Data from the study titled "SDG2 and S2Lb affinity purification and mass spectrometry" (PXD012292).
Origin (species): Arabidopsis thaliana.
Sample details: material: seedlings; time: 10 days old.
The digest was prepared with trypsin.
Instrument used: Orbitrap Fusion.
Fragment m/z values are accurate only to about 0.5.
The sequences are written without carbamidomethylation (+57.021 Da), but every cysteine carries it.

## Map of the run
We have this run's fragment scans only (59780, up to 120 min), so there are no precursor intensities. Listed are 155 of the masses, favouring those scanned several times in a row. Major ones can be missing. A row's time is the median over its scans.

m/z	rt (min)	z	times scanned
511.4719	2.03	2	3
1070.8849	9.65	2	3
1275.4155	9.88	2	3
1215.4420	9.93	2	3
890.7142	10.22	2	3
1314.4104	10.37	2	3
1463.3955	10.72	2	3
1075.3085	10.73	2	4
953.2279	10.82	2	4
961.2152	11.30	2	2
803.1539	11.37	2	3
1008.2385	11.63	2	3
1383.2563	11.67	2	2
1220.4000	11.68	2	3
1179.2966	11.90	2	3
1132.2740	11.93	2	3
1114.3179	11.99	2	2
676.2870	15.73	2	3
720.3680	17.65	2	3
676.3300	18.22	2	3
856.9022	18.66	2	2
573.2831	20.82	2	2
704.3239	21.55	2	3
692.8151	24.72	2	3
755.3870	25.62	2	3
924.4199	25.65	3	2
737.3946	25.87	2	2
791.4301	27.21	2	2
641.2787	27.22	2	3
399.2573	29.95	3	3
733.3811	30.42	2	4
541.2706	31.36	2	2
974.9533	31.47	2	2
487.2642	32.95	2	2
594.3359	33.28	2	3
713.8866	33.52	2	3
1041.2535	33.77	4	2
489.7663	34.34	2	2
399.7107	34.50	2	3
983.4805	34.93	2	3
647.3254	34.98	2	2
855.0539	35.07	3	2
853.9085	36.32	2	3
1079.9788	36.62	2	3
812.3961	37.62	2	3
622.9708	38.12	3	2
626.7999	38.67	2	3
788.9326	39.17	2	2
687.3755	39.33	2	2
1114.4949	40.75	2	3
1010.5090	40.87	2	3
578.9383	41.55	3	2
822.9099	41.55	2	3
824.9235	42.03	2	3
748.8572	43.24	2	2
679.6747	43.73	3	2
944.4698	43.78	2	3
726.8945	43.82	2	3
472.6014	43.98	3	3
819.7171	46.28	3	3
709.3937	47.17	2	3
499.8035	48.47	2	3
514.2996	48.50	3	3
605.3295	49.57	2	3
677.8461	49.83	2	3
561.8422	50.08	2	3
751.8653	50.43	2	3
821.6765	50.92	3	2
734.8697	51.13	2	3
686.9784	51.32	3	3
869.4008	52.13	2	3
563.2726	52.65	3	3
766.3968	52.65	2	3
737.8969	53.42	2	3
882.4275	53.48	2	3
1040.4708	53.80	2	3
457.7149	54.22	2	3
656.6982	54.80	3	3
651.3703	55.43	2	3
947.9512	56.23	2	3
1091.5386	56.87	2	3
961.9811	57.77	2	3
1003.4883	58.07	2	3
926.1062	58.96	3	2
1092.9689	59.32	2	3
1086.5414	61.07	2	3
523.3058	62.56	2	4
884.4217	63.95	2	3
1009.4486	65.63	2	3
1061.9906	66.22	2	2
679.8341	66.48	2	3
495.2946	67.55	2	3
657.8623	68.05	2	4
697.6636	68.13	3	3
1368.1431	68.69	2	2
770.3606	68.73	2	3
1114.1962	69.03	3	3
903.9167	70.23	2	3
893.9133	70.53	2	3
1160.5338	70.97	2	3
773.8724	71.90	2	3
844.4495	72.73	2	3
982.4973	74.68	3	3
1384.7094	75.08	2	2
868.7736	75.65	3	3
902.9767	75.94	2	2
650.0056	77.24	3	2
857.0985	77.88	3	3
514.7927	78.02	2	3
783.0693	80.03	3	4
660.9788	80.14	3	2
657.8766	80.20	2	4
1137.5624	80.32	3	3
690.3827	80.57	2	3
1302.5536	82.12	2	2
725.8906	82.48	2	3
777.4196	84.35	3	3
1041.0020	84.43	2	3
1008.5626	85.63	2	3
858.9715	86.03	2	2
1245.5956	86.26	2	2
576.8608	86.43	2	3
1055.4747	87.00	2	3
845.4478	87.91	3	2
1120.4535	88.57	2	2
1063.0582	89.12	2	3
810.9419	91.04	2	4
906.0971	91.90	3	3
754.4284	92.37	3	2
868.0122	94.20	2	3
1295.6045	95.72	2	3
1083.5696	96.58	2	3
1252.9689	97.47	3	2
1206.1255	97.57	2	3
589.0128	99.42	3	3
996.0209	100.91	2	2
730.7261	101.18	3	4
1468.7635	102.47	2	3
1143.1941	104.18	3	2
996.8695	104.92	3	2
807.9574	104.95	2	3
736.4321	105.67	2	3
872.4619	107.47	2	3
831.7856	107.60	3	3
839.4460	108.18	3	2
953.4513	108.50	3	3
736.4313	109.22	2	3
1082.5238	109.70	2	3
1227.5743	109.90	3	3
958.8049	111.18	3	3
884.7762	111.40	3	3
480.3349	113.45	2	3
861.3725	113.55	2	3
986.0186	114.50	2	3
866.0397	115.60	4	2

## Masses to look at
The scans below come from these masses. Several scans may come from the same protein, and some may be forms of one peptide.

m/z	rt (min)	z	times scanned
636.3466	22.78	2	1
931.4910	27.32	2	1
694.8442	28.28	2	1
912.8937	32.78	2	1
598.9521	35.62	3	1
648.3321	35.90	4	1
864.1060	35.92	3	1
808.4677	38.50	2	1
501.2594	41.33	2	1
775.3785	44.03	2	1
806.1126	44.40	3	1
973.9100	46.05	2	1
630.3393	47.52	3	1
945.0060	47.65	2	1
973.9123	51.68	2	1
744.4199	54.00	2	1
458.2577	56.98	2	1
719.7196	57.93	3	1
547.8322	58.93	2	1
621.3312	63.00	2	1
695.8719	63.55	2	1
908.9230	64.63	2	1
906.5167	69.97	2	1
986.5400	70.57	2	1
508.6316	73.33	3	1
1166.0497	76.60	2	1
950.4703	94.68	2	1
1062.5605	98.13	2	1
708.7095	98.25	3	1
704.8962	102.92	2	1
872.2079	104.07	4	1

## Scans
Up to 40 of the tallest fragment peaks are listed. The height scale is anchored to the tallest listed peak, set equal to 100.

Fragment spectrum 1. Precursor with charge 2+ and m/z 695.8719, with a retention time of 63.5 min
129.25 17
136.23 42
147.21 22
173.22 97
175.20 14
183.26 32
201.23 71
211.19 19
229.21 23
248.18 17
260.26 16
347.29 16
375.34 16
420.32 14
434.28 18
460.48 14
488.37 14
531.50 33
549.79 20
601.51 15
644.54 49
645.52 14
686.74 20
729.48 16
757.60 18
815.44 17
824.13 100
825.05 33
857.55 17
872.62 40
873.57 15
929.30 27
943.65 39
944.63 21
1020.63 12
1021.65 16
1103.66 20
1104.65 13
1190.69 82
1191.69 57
What it could be:
1. TVSCADIIALTAR, probability 0.98
Protein: Peroxidase 30 (PER30, Q9LSY7)
Labelled peaks:
a2: 173.22
y11: 1190.69
b2: 201.23
y11+i: 1191.69
y6: 644.54
y8: 872.62
y9: 943.65
y5: 531.50
b2-H2O: 183.26
y2-NH3: 229.21
y9+i: 944.63
y10: 1103.66
y7: 757.60
a3: 260.26
b7-H2O: 729.48
y3: 347.29
y8+i: 873.57
a4: 420.32
y4: 460.48
y1: 175.20
y6+i: 645.52
y10+i: 1104.65

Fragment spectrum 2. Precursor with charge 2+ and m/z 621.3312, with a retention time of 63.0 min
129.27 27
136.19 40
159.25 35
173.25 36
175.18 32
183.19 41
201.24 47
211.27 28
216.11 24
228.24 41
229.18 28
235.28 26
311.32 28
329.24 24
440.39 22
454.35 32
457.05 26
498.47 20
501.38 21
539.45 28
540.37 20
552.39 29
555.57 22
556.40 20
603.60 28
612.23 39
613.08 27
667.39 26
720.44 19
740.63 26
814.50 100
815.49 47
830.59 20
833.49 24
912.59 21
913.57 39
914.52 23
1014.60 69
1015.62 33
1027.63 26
What it could be:
1. INTVFDTIYR, probability 0.99
Protein: MMS19 nucleotide excision repair protein homolog (MMS19, Q0WVF8)
Labelled peaks:
y6: 814.50
y8: 1014.60
y6+i: 815.49
b2: 228.24
Y immonium: 136.19
p-H2O(2+): 612.23
y7: 913.57
y8+i: 1015.62
y1: 175.18
y4: 552.39
b3-H2O: 311.32
b2-NH3: 211.27
y5: 667.39
b3: 329.24
y7+i: 914.52

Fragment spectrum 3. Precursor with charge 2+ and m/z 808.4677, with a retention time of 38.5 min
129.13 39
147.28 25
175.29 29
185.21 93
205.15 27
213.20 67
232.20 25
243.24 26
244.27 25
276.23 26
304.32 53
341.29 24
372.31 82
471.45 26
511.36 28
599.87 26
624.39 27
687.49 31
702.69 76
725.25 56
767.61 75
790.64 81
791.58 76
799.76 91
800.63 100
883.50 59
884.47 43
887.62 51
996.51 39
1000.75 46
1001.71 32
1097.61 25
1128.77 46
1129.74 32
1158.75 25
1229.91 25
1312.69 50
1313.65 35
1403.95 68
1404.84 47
What it could be:
1. IVSSTGALSLSEVPKK, probability 0.99
Protein: Dihydrolipoyl dehydrogenase 1, mitochondrial (LPD1, Q9M5K3)
Labelled peaks:
y7: 800.63
a2: 185.21
p-H2O(2+): 799.76
y3: 372.31
y14(2+): 702.69
y14: 1403.95
b2: 213.20
y8: 887.62
y14+i: 1404.84
y11: 1128.77
y9: 1000.75
y1-H2O: 129.13
y11+i: 1129.74
y9+i: 1001.71
y6: 687.49
y4: 471.45
y12: 1229.91
y1: 147.28

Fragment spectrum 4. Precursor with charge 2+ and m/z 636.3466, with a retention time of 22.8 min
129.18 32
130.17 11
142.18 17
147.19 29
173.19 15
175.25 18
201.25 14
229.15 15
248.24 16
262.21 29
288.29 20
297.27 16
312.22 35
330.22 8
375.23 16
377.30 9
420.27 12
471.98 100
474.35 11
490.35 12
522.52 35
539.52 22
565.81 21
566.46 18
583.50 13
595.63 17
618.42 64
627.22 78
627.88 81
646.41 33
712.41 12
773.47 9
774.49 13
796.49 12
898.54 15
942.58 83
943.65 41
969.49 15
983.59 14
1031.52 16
What it could be:
1. EEAPSIRWRK, probability 0.40
2. another sequence or form, probability 0.60
Protein: Mitogen-activated protein kinase kinase kinase 3 (ANP3, O22042), if the peptide is right
Labelled peaks:
y7(2+): 471.98
y7: 942.58
y7+i: 943.65
b3-H2O: 312.22
y1-H2O: 129.18
y1: 147.19
b8: 969.49
b3: 330.22

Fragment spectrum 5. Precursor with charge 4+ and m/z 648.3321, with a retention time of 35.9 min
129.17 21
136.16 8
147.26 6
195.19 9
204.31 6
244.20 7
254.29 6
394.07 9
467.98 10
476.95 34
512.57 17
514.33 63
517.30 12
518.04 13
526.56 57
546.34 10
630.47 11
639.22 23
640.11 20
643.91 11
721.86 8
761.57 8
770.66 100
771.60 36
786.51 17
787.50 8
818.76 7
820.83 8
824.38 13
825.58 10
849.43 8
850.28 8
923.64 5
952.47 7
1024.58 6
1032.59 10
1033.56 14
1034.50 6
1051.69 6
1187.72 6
What it could be:
1. HGHVDYDKVPGVVYTHPEVASVGK, probability 0.99
Protein: Dihydrolipoyl dehydrogenase 1, mitochondrial (LPD1, Q9M5K3)
Labelled peaks:
y15(2+): 770.66
y15(3+): 514.33
b9(2+): 526.56
b8(2+): 476.95
y1-H2O: 129.17
y8: 786.51
b9-H2O: 1033.56
b7: 824.38
b5: 546.34
y8(2+): 394.07
b2: 195.19
y8+i: 787.50
Y immonium: 136.16
y14(2+): 721.86
y15-H2O(2+): 761.57
b8: 952.47
y23(3+): 818.76
y1: 147.26
b9: 1051.69
y2: 204.31
y10: 1024.58
y9: 923.64

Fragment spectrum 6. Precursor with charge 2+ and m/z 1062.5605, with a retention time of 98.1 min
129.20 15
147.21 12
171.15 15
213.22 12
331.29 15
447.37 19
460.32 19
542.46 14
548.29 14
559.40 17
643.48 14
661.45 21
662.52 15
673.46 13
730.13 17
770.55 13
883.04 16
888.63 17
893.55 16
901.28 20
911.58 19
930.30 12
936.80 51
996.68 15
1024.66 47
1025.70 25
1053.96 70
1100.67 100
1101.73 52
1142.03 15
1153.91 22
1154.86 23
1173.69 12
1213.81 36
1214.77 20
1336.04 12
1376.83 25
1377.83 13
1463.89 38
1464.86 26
What it could be:
1. [Acetyl]-KFETLSYLPDLTDVELAK, probability 0.90
Protein: Ribulose bisphosphate carboxylase small subunit 1B, chloroplastic (RBCS-1B, P10796)
Labelled peaks:
y10: 1100.67
p-H2O(2+): 1053.96
y10+i: 1101.73
b8: 1024.66
y13: 1463.89
y11: 1213.81
y13+i: 1464.86
y12: 1376.83
b8+i: 1025.70
b5: 661.45
y11+i: 1214.77
b7: 911.58
b3: 447.37
y4: 460.32
y5: 559.40
y8: 888.63
b7-H2O: 893.55
y3: 331.29
b1: 171.15
y1-H2O: 129.20
a8: 996.68
y5-NH3: 542.46
b4: 548.29
b5-H2O: 643.48
y12+i: 1377.83
y1: 147.21

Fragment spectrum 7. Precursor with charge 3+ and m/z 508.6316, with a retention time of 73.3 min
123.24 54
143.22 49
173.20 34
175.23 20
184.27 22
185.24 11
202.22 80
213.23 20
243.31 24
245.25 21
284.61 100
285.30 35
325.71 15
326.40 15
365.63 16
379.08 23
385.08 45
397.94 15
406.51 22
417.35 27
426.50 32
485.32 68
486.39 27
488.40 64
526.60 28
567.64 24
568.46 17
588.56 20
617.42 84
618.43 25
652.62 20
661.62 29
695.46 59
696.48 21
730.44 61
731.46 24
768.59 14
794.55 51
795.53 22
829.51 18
What it could be:
1. KDQLPLVLEALER, probability 0.99
Protein: Delta-1-pyrroline-5-carboxylate dehydrogenase 12A1, mitochondrial (ALDH12A1, Q8VZC3)
Labelled peaks:
y5: 617.42
b4: 485.32
y4: 488.40
y6: 730.44
b6: 695.46
b7: 794.55
y3: 417.35
b4+i: 486.39
y5+i: 618.43
y6+i: 731.46
b4(2+): 243.31
y7-H2O(2+): 406.51
b7+i: 795.53
b6+i: 696.48
y1: 175.23
y7: 829.51
y6(2+): 365.63
b7(2+): 397.94

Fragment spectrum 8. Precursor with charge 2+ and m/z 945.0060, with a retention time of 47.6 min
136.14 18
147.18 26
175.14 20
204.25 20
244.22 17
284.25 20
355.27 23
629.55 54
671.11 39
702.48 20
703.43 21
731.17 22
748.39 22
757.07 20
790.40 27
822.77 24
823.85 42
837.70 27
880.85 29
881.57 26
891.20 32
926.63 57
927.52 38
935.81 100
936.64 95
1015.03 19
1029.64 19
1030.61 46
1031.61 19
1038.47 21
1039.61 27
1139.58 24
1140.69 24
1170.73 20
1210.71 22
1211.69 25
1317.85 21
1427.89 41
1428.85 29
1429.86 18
What it could be:
1. TNWGIGHGIKDILEAHK, probability 0.99
Protein: Photosystem I P700 chlorophyll a apoprotein A1 (psaA, P56766)
Labelled peaks:
p-H2O(2+): 935.81
b6: 629.55
y15(2+): 837.70
y1: 147.18
y3: 355.27
b7-H2O: 748.39
b13(2+): 703.43
y12: 1317.85
y2: 284.25

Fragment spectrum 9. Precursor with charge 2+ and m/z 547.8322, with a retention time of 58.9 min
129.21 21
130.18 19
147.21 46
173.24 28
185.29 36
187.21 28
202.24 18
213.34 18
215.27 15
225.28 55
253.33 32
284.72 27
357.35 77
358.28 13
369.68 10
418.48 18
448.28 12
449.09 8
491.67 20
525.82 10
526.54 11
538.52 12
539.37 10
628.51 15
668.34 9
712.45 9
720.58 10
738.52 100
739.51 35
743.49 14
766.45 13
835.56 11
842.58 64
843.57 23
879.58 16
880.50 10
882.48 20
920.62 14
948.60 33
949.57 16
What it could be:
1. [Delta:H(2)C(2)]-ILVDRDPIK, probability 0.60
2. another sequence or form, probability 0.40
Protein: Photosystem I P700 chlorophyll a apoprotein A1 (psaA, P56766), if the peptide is right
Labelled peaks:
b6: 738.52
y3: 357.35
y7: 842.58
a2: 225.28
y1: 147.21
b6+i: 739.51
b8: 948.60
b2: 253.33
y7+i: 843.57
y1-H2O: 129.21
b7(2+): 418.48
b8+i: 949.57
y5: 628.51
y6: 743.49
a8: 920.62
y3+i: 358.28
b7: 835.56
b6-H2O: 720.58

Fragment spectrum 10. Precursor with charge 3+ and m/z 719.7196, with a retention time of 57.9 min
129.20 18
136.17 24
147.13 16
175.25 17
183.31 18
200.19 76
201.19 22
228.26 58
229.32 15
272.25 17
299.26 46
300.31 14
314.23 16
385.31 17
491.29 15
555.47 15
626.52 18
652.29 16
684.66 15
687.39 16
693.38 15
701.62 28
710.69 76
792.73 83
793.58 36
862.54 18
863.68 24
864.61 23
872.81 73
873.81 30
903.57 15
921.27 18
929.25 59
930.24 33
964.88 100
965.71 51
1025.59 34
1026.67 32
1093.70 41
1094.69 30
What it could be:
1. NIAIESNALIHDKH[Oxidation]EALPR, probability 0.30
2. LSASSLRFYFQHLERFR, probability 0.10
3. NIAIESNALIH[Oxidation]DKHEALPR, probability 0.05
4. another sequence or form, probability 0.55
Protein: Pentatricopeptide repeat-containing protein At1g15480, mitochondrial (At1g15480, Q9XI21), if the peptide is right
Labelled peaks (best match):
a2: 200.19
b13(2+): 710.69
b2: 228.26
b3: 299.26
b13-H2O(2+): 701.62
y2: 272.25
y3: 385.31
y1: 175.25
y8(2+): 491.29

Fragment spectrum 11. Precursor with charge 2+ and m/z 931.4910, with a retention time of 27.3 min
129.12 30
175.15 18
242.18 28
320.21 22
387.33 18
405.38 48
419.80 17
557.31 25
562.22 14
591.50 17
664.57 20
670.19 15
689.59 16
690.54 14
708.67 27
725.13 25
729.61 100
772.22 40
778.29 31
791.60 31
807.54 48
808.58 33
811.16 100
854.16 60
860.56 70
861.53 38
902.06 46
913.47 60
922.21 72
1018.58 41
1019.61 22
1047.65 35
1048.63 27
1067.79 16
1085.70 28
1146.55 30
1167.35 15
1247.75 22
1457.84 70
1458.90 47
What it could be:
1. LKYPLTQSAPSTQNSAR, probability 0.99
Protein: Dem-like protein (At4g33400, Q9SZB7)
Labelled peaks:
y14(2+): 729.61
y15(2+): 811.16
p-H2O(2+): 922.21
y14: 1457.84
y8: 860.56
b3: 405.38
y14+i: 1458.90
y10: 1018.58
y8+i: 861.53
y11: 1146.55
b2: 242.18
b13(2+): 708.67
y5-H2O: 557.31
y12: 1247.75
y10+i: 1019.61
y1: 175.15
b3-H2O: 387.33

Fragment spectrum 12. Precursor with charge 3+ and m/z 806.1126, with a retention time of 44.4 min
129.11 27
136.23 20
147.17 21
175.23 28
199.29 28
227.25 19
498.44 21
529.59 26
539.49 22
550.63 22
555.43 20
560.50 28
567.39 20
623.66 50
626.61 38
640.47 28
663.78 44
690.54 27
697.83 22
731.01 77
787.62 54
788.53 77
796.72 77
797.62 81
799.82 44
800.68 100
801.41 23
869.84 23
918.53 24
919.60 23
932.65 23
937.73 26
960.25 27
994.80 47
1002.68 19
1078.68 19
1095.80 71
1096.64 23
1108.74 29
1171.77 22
What it could be:
1. IISDHIQNHIHNGPSLAAPLIR, probability 0.99
Protein: Peroxidase 30 (PER30, Q9LSY7)
Labelled peaks:
y15-H2O(2+): 796.72
y20(3+): 731.01
y20(2+): 1095.80
y12(2+): 623.66
y18(2+) or y10: 994.80
y18(3+): 663.78
y11: 1108.74
a2: 199.29
y6: 640.47
y1: 175.23
b18(2+): 960.25
y9: 937.73
y16(2+): 869.84
b10: 1171.77
y4: 498.44
b2: 227.25

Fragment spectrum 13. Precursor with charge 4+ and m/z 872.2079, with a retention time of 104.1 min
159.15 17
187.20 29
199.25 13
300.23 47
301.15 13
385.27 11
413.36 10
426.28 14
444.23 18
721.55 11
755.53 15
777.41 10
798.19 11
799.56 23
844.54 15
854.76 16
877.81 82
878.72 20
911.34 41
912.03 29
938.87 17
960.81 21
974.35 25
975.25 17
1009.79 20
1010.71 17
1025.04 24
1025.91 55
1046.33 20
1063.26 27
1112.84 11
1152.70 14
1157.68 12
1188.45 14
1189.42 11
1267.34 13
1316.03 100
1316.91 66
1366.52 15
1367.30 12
What it could be:
1. SVLLGN[Deamidated]GLTPSAADVAVFSALHSSVLGLSDSDKEK, probability 0.55
2. another sequence or form, probability 0.45
Protein: Nucleic acid-binding, OB-fold-like protein (At2g40660, Q93VB0), if the peptide is right
Labelled peaks:
y26(2+): 1316.03
y26(3+): 877.81
b3: 300.23
y27(3+): 911.34
b2: 187.20
y32(3+): 1063.26
y18(2+): 960.81
a2: 159.15
y27(2+): 1366.52
b8: 755.53
y23(2+): 1188.45
y22(2+): 1152.70
y25(2+): 1267.34
a4: 385.27
y6: 721.55
b4: 413.36

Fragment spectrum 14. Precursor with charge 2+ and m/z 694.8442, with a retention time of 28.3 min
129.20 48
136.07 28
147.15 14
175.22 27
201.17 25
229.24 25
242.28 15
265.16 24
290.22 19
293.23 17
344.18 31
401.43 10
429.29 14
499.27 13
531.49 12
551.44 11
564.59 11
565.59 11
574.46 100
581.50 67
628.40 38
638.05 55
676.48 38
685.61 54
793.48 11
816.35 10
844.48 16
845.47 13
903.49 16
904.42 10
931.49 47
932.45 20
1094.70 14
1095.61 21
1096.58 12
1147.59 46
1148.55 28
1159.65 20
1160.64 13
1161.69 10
What it could be:
1. KLPFSNAPEDDR, probability 0.99
Protein: Anthranilate synthase alpha subunit 2, chloroplastic (ASA2, P32069)
Labelled peaks:
y10(2+): 574.46
p-H2O(2+): 685.61
y10: 1147.59
b6(2+): 344.18
y10+i: 1148.55
y1: 175.22
y2: 290.22
y8: 903.49
b2: 242.28
y8+i: 904.42
y7: 816.35

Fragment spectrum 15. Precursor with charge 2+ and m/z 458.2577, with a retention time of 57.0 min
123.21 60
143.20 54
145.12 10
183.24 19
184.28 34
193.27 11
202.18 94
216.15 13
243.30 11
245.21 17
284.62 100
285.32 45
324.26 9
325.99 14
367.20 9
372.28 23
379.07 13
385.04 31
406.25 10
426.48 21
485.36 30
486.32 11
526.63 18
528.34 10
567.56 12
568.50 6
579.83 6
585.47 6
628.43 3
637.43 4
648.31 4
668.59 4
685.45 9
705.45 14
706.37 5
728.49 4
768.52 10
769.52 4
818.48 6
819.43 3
What it could be: unidentified

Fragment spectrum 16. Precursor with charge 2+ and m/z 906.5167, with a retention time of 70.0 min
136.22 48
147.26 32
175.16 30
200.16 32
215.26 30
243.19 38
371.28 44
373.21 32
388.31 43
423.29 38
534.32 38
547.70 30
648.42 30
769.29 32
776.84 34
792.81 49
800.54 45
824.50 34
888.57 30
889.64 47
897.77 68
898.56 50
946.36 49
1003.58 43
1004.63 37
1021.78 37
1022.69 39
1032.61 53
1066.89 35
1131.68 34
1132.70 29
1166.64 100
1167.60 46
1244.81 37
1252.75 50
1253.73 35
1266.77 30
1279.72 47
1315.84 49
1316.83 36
What it could be:
1. QVVGIALVDSQNSIIQK, probability 0.90
Protein: MMS19 nucleotide excision repair protein homolog (MMS19, Q0WVF8)
Labelled peaks:
p-H2O(2+): 897.77
y9: 1032.61
y12: 1315.84
y3: 388.31
y11: 1244.81
y12+i: 1316.83
y10: 1131.68
a2: 200.16
y1: 147.26
y10+i: 1132.70

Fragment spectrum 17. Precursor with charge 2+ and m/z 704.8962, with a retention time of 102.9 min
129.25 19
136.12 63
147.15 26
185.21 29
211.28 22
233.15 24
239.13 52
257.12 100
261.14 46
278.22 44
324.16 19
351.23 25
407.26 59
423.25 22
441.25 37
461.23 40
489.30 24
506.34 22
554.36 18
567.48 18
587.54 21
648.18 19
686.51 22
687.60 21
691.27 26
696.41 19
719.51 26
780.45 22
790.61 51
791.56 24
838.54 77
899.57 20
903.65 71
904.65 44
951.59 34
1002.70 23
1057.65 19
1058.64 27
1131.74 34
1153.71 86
What it could be:
1. YNEVLAAILAFGK, probability 0.99
Protein: Pentatricopeptide repeat-containing protein At1g15480, mitochondrial (At1g15480, Q9XI21)
Labelled peaks:
y9: 903.65
b3: 407.26
y8: 790.61
b2-NH3: 261.14
b2: 278.22
y9+i: 904.65
y11: 1131.74
b10: 1058.64
y7: 719.51
y1: 147.15
y3: 351.23
y8+i: 791.56
b4-NH3: 489.30
y10: 1002.70
b4: 506.34
y1-H2O: 129.25

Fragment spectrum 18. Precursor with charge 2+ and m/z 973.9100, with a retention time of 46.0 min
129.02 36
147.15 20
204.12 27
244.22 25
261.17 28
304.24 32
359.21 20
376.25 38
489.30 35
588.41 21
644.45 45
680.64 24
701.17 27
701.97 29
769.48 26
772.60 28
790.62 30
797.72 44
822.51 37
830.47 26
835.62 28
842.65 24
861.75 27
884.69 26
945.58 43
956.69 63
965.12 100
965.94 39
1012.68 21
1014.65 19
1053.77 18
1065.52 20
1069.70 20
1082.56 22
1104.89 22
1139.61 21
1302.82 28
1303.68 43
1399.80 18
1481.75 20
What it could be:
1. TSDMNGSDGPYSM[Oxidation]VLDNK, probability 0.99
Protein: EP1-like glycoprotein 1 (At1g78820, Q9ZVA1)
Labelled peaks:
p-H2O(2+): 965.12
y3: 376.25
y7 or y15(2+): 822.51
y1-H2O: 129.02
y4: 489.30
b3: 304.24
y2: 261.17
y2-NH3: 244.22
y9: 1082.56
y10: 1139.61
y5: 588.41
y3-NH3: 359.21
y9-NH3: 1065.52
y1: 147.15

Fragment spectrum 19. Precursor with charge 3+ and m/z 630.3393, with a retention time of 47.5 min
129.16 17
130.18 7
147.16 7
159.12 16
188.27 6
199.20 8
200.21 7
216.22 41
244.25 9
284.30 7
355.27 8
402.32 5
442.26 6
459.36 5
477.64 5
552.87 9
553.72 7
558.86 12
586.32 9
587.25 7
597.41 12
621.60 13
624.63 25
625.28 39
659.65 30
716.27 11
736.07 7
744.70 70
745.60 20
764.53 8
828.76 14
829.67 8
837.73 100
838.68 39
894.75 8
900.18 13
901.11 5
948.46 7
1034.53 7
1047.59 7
The same neutral mass as scan 8, in a different charge state and at about the same time. The peaks in common include scan 8's y1, y2, y3 and y15(2+).
What it could be:
1. TNWGIGHGIKDILEAHK, probability 0.99
Protein: Photosystem I P700 chlorophyll a apoprotein A1 (psaA, P56766)
Labelled peaks:
y15(2+): 837.73
y14(2+): 744.70
b2: 216.22
y12(2+): 659.65
p-H2O(3+): 624.63
y1-H2O: 129.16
W immonium: 159.12
y15-H2O(2+): 828.76
y15(3+): 558.86
y5: 597.41
y13(2+): 716.27
y16(2+): 894.75
b2-NH3: 199.20
y3: 355.27
y1: 147.16
y2: 284.30
b10-NH3: 1047.59
a2: 188.27
b4-NH3: 442.26
b3: 402.32
b4: 459.36

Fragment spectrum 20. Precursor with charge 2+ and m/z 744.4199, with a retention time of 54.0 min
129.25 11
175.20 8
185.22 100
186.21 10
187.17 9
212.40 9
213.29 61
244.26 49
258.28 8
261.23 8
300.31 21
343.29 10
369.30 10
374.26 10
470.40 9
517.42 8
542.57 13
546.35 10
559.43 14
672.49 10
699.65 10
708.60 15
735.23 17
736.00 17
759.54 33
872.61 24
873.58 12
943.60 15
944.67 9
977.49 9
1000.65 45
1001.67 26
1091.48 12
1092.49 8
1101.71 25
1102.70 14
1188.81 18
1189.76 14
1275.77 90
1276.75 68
Against scan 3, the neutral mass is about 128.10 Da lighter. Shared peaks include that scan's b2. Shifted by that mass: scan 3's y3 to 244.26 (y2 here), y4 to 343.29 (y3 here), y6 to 559.43 (y5 here), y7 to 672.49 (y6 here), y8 to 759.54 (y7 here).
What it could be:
1. IVSSTGALSLSEVPK, probability 0.99
Protein: Dihydrolipoyl dehydrogenase 1, mitochondrial (LPD1, Q9M5K3)
Labelled peaks:
a2: 185.22
y13: 1275.77
y13+i: 1276.75
b2: 213.29
y2: 244.26
y10: 1000.65
y7: 759.54
y10+i: 1001.67
y11: 1101.71
y8: 872.61
b3: 300.31
y12: 1188.81
y9: 943.60
y12+i: 1189.76
y5: 559.43
y11+i: 1102.70
y11-H2O(2+): 542.57
y8+i: 873.58
y1-H2O: 129.25
y3: 343.29
y6: 672.49
b4-H2O: 369.30
y9+i: 944.67
b5-H2O: 470.40
a6: 517.42

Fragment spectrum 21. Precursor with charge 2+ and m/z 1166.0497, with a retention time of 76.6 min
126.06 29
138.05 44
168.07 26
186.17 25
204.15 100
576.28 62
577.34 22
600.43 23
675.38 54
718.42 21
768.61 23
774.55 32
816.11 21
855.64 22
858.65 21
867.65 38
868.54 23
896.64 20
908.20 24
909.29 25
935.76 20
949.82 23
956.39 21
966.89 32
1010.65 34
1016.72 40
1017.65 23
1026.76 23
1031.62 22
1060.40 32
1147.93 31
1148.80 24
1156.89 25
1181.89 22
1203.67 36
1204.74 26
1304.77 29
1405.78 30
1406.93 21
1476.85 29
What it could be:
1. GTNFQCFATTGDGSIVVGSLDGK, probability 0.90
Protein: Dem-like protein (At4g33400, Q9SZB7)
Labelled peaks:
y2: 204.15
y6: 576.28
y7: 675.38
y13: 1203.67
y8: 774.55
y15: 1405.78
y14: 1304.77
y16: 1476.85
y13+i: 1204.74
p-H2O(2+): 1156.89
b8-NH3: 909.29
y2-H2O: 186.17
y6+i: 577.34
y11: 1031.62
y15+i: 1406.93
y19(2+): 956.39

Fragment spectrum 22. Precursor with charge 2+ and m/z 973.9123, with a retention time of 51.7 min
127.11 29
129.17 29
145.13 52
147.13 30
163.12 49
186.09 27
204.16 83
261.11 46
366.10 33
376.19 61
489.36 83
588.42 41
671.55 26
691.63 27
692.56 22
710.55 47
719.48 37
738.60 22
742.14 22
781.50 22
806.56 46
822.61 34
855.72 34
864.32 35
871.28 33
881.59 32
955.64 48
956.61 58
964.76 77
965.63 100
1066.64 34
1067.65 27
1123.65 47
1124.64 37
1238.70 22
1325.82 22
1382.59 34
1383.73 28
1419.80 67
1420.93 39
Same precursor as scan 18, but 6 min later. A modification may sit on another residue here, which would move the fragments between the two sites. Shared peaks include that scan's y1, y2, y3, y4 and y5.
What it could be:
1. TSDM[Oxidation]NGSDGPYSMVLDNK, probability 0.99
Protein: EP1-like glycoprotein 1 (At1g78820, Q9ZVA1)
Labelled peaks:
y4: 489.36
p-H2O(2+): 964.76
y3: 376.19
y10: 1123.65
y7: 806.56
y2: 261.11
y5: 588.42
y10+i: 1124.64
y6: 719.48
b9-NH3: 864.32
y13: 1382.59
y15(2+): 822.61
y9: 1066.64
y1: 147.13
y1-H2O: 129.17
y13+i: 1383.73
y9+i: 1067.65
y11: 1238.70
y12: 1325.82

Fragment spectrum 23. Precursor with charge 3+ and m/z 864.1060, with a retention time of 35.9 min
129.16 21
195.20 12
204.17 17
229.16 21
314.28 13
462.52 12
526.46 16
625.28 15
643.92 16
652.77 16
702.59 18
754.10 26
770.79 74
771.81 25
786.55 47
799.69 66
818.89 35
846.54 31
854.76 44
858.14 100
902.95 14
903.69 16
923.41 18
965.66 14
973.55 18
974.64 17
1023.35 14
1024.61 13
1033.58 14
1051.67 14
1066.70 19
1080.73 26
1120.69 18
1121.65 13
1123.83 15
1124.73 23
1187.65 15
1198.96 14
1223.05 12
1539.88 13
The same neutral mass as scan 5, in a different charge state and at about the same time. The peaks in common include that scan's b9, b9(2+), y2, y8, y9, y10, y15(2+) and y23(3+).
What it could be:
1. HGHVDYDKVPGVVYTHPEVASVGK, probability 0.90
Protein: Dihydrolipoyl dehydrogenase 1, mitochondrial (LPD1, Q9M5K3)
Labelled peaks:
p-H2O(3+): 858.14
y15(2+): 770.79
y22(3+): 799.69
y8: 786.55
y23(3+): 818.89
y21(3+): 754.10
y20(2+): 1080.73
y1-H2O: 129.16
y9: 923.41
b13(2+): 702.59
y2: 204.17
b12(2+): 652.77
y12(2+) or b12-H2O(2+): 643.92
b9(2+): 526.46
y11: 1187.65
b16(2+): 902.95
y19(2+): 1023.35
y22(2+): 1198.96
b9: 1051.67
b9-H2O: 1033.58
b3-H2O: 314.28
y10: 1024.61
y15: 1539.88
b23(2+): 1223.05
b2: 195.20

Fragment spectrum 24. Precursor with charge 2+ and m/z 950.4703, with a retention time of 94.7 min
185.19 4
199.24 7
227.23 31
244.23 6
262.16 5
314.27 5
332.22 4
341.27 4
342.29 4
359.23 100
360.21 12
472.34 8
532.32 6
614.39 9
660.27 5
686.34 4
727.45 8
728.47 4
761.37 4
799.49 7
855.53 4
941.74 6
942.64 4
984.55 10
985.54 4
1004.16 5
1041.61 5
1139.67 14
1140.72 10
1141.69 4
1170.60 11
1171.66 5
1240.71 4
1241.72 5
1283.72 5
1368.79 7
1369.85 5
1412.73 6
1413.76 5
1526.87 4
What it could be:
1. PSFAEGATPFFTLNWSK, probability 0.90
Protein: Photosystem I P700 chlorophyll a apoprotein A1 (psaA, P56766)
Labelled peaks:
y9: 1139.67
y9+i: 1140.72
y12: 1368.79
p-H2O(2+): 941.74
b5: 532.32
y12+i: 1369.85
b7: 660.27
b3-H2O: 314.27
y10: 1240.71
b3: 332.22
b8: 761.37
b2: 185.19

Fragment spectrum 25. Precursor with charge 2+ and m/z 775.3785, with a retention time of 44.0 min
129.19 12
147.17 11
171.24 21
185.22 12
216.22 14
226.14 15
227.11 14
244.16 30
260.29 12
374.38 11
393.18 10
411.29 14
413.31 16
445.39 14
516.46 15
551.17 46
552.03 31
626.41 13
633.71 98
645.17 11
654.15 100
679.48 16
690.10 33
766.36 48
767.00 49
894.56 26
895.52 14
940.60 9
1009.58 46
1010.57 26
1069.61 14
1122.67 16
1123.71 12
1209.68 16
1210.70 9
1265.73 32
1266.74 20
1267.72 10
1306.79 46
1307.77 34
What it could be:
1. QDPSLDSQYAANLK, probability 0.99
Protein: Peroxidase 30 (PER30, Q9LSY7)
Labelled peaks:
y12(2+): 654.15
p-H2O(2+): 766.36
y12: 1306.79
y9: 1009.58
y12+i: 1307.77
b2: 244.16
y8: 894.56
y9+i: 1010.57
y10: 1122.67
y11: 1209.68
y6: 679.48
y5: 516.46
b2-H2O: 226.14
y8+i: 895.52
y4: 445.39
b4-NH3: 411.29
a2: 216.22
y1-H2O: 129.19
y10+i: 1123.71
y2: 260.29
y1: 147.17
y3: 374.38
y11+i: 1210.70

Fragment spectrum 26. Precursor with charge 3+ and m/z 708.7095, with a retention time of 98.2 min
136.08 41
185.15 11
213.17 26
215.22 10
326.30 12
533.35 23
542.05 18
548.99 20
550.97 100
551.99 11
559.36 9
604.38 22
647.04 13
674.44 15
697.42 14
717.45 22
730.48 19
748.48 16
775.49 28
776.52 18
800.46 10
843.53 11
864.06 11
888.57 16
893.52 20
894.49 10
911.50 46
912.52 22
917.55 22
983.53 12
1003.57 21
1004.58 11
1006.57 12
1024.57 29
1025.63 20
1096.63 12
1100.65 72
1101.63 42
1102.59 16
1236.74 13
What it could be:
1. [Acetyl]-KFETLSYLPDLTDVELAK, probability 0.30
2. another sequence or form, probability 0.70
Protein: Ribulose bisphosphate carboxylase small subunit 1B, chloroplastic (RBCS-1B, P10796), if the peptide is right
Labelled peaks:
y10(2+): 550.97
y10: 1100.65
b7: 911.50
y10+i: 1101.63
Y immonium: 136.08
b8: 1024.57
y7: 775.49
b7+i: 912.52
y9: 1003.57
b8+i: 1025.63
b7-H2O: 893.52
b6-H2O: 730.48
y10-H2O(2+): 542.05
y7+i: 776.52
y8: 888.57
b6: 748.48
y6: 674.44
b10: 1236.74
b8-H2O: 1006.57
y9+i: 1004.58
y5: 559.36

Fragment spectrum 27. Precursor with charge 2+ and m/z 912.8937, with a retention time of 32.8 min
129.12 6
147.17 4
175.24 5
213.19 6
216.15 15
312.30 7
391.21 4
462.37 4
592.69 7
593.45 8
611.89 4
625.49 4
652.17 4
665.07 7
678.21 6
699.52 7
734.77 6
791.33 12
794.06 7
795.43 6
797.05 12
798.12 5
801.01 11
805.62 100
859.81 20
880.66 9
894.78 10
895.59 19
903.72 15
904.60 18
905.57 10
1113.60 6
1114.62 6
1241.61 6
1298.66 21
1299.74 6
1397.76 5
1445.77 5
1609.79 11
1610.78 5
What it could be:
1. SQPDVGQQCFSEASER, probability 0.99
Protein: Probable ubiquitin conjugation factor E4 (PUB1, Q9LF41)
Labelled peaks:
y14(2+): 805.62
y11: 1298.66
b2: 216.15
p-H2O(2+): 903.72
y14: 1609.79
y12(2+): 699.52
y9: 1113.60
y11+i: 1299.74
y10: 1241.61
y12: 1397.76
y14+i: 1610.78
y1: 175.24
y4: 462.37
y3: 391.21

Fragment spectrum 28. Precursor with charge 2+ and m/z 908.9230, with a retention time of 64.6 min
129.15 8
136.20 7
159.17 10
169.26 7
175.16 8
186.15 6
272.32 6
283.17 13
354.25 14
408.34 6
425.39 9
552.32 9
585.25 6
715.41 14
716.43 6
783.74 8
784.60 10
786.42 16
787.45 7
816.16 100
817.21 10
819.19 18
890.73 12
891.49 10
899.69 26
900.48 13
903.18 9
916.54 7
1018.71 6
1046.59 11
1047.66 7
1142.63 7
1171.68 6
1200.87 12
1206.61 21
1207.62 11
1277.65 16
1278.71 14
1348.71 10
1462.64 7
What it could be:
1. SVPANAACFLAYEM[Oxidation]TR, probability 0.99
Protein: Mitochondrial carnitine/acylcarnitine carrier-like protein (BOU, Q93XM7)
Labelled peaks:
y14(2+): 816.16
y9: 1206.61
y6: 786.42
y10: 1277.65
y5: 715.41
y10+i: 1278.71
y9+i: 1207.62
y8: 1046.59
y11: 1348.71
a2: 159.17
y4: 552.32
y1: 175.16
Y immonium: 136.20
y8+i: 1047.66
b2-H2O: 169.26
y12: 1462.64
y6+i: 787.45
y5+i: 716.43

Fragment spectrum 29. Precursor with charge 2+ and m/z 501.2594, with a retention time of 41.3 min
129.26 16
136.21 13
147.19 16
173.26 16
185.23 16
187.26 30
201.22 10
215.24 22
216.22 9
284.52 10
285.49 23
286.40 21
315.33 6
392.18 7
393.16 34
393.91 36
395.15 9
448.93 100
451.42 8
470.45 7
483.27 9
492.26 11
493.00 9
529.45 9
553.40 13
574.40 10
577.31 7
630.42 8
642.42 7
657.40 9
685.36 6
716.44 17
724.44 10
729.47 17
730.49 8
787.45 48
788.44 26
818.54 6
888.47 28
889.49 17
What it could be:
1. LTAYCFVK, probability 0.99
Protein: Dem-like protein (At4g33400, Q9SZB7)
Labelled peaks:
y6: 787.45
y3: 393.16
a2: 187.26
y7: 888.47
y6+i: 788.44
b2: 215.24
y5: 716.44
y7+i: 889.49
y1: 147.19
y1-H2O: 129.26
Y immonium: 136.21
y4: 553.40
p-H2O(2+): 492.26

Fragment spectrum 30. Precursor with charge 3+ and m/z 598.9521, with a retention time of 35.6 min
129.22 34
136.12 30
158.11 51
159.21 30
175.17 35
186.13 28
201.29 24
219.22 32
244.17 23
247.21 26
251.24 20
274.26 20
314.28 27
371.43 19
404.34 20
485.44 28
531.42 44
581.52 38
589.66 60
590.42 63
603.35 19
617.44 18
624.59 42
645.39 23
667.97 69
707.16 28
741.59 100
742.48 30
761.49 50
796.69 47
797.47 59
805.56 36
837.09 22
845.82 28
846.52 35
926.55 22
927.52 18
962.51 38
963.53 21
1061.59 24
What it could be:
1. NAQFSWVTEDGKQER, probability 0.99
Protein: Dem-like protein (At4g33400, Q9SZB7)
Labelled peaks:
y12(2+): 741.59
y11(2+): 667.97
b10(2+): 589.66
a2: 158.11
y9(2+): 531.42
y10(2+): 624.59
y8: 962.51
y13(2+): 805.56
y1: 175.17
b2: 186.13
b3: 314.28
y9: 1061.59
y8+i: 963.53
y5: 617.44

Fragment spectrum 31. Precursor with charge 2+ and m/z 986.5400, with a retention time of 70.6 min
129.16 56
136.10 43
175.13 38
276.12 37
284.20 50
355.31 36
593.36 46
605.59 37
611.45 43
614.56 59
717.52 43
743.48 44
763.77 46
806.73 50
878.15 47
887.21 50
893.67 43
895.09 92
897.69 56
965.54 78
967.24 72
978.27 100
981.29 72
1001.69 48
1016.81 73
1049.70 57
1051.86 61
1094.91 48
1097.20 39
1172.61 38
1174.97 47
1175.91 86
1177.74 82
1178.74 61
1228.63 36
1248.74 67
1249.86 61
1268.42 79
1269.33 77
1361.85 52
What it could be:
1. [Acetyl]-LQAQGALAGASTTSSVVAAVK, probability 0.35
2. another sequence or form, probability 0.65
Protein: Mitochondrial carnitine/acylcarnitine carrier-like protein (BOU, Q93XM7), if the peptide is right
Labelled peaks:
y13: 1177.74
y14: 1248.74
y13+i: 1178.74
y14+i: 1249.86
y11: 1049.70
y1-H2O: 129.16
y15: 1361.85
b2: 284.20
b6-H2O: 593.36
b6: 611.45
b3: 355.31

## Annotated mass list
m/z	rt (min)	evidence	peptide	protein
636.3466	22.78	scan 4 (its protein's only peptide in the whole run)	EEAPSIRWRK (only a guess)	ANP3, if the peptide is right (rests on one peptide)
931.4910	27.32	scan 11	LKYPLTQSAPSTQNSAR	Dem-like protein (Q9SZB7)
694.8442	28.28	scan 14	KLPFSNAPEDDR	ASA2
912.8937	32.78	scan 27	SQPDVGQQCFSEASER	PUB1
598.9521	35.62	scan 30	NAQFSWVTEDGKQER	Dem-like protein (Q9SZB7)
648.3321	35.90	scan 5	HGHVDYDKVPGVVYTHPEVASVGK	LPD1
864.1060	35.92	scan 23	HGHVDYDKVPGVVYTHPEVASVGK	LPD1
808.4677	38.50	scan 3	IVSSTGALSLSEVPKK	LPD1
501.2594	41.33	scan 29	LTAYCFVK	Dem-like protein (Q9SZB7)
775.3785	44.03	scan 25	QDPSLDSQYAANLK	PER30
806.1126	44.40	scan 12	IISDHIQNHIHNGPSLAAPLIR	PER30
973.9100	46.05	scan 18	TSDMNGSDGPYSM[Oxidation]VLDNK	At1g78820
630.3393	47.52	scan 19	TNWGIGHGIKDILEAHK	psaA
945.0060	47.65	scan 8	TNWGIGHGIKDILEAHK	psaA
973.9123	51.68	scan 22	TSDM[Oxidation]NGSDGPYSMVLDNK	At1g78820
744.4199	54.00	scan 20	IVSSTGALSLSEVPK	LPD1
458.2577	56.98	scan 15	unknown	-
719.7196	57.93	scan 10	NIAIESNALIHDKH[Oxidation]EALPR (only a guess)	At1g15480, if the peptide is right
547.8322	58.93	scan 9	[Delta:H(2)C(2)]-ILVDRDPIK (uncertain)	psaA, if the peptide is right
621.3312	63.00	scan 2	INTVFDTIYR	MMS19
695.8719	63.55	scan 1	TVSCADIIALTAR	PER30
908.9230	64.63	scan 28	SVPANAACFLAYEM[Oxidation]TR	BOU
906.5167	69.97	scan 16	QVVGIALVDSQNSIIQK	MMS19
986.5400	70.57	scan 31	[Acetyl]-LQAQGALAGASTTSSVVAAVK (only a guess)	BOU, if the peptide is right
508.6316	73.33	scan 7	KDQLPLVLEALER	ALDH12A1
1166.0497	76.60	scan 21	GTNFQCFATTGDGSIVVGSLDGK	Dem-like protein (Q9SZB7)
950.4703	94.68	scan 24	PSFAEGATPFFTLNWSK	psaA
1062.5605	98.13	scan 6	[Acetyl]-KFETLSYLPDLTDVELAK	RBCS-1B
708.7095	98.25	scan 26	[Acetyl]-KFETLSYLPDLTDVELAK (only a guess)	RBCS-1B, if the peptide is right
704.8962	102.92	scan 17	YNEVLAAILAFGK	At1g15480
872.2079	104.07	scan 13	SVLLGN[Deamidated]GLTPSAADVAVFSALHSSVLGLSDSDKEK (uncertain)	Nucleic acid-binding, OB-fold-like protein (Q93VB0), if the peptide is right

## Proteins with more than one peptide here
- Scans 1, 12 and 25: 3 peptides of Peroxidase 30 (PER30, Q9LSY7). These scans cover residues 44-65, 119-131 and 217-230 of its 329 residues.
- Scans 2 and 16: 2 peptides of MMS19 nucleotide excision repair protein homolog (MMS19, Q0WVF8). These scans cover residues 367-376 and 714-730 of its 1134 residues.
- Scans 3, 5, 20 and 23: 3 peptides of Dihydrolipoyl dehydrogenase 1, mitochondrial (LPD1, Q9M5K3). These scans cover residues 201-216 and 380-403 of its 507 residues.
- Scans 8, 19 and 24: 2 peptides of Photosystem I P700 chlorophyll a apoprotein A1 (psaA, P56766). These scans cover residues 252-268 and 311-327 of its 750 residues. Scan 9 may belong here too.
- Scans 11, 21, 29 and 30: 4 peptides of Dem-like protein (At4g33400, Q9SZB7). These scans cover residues 75-91, 111-118, 432-454 and 547-561 of its 645 residues.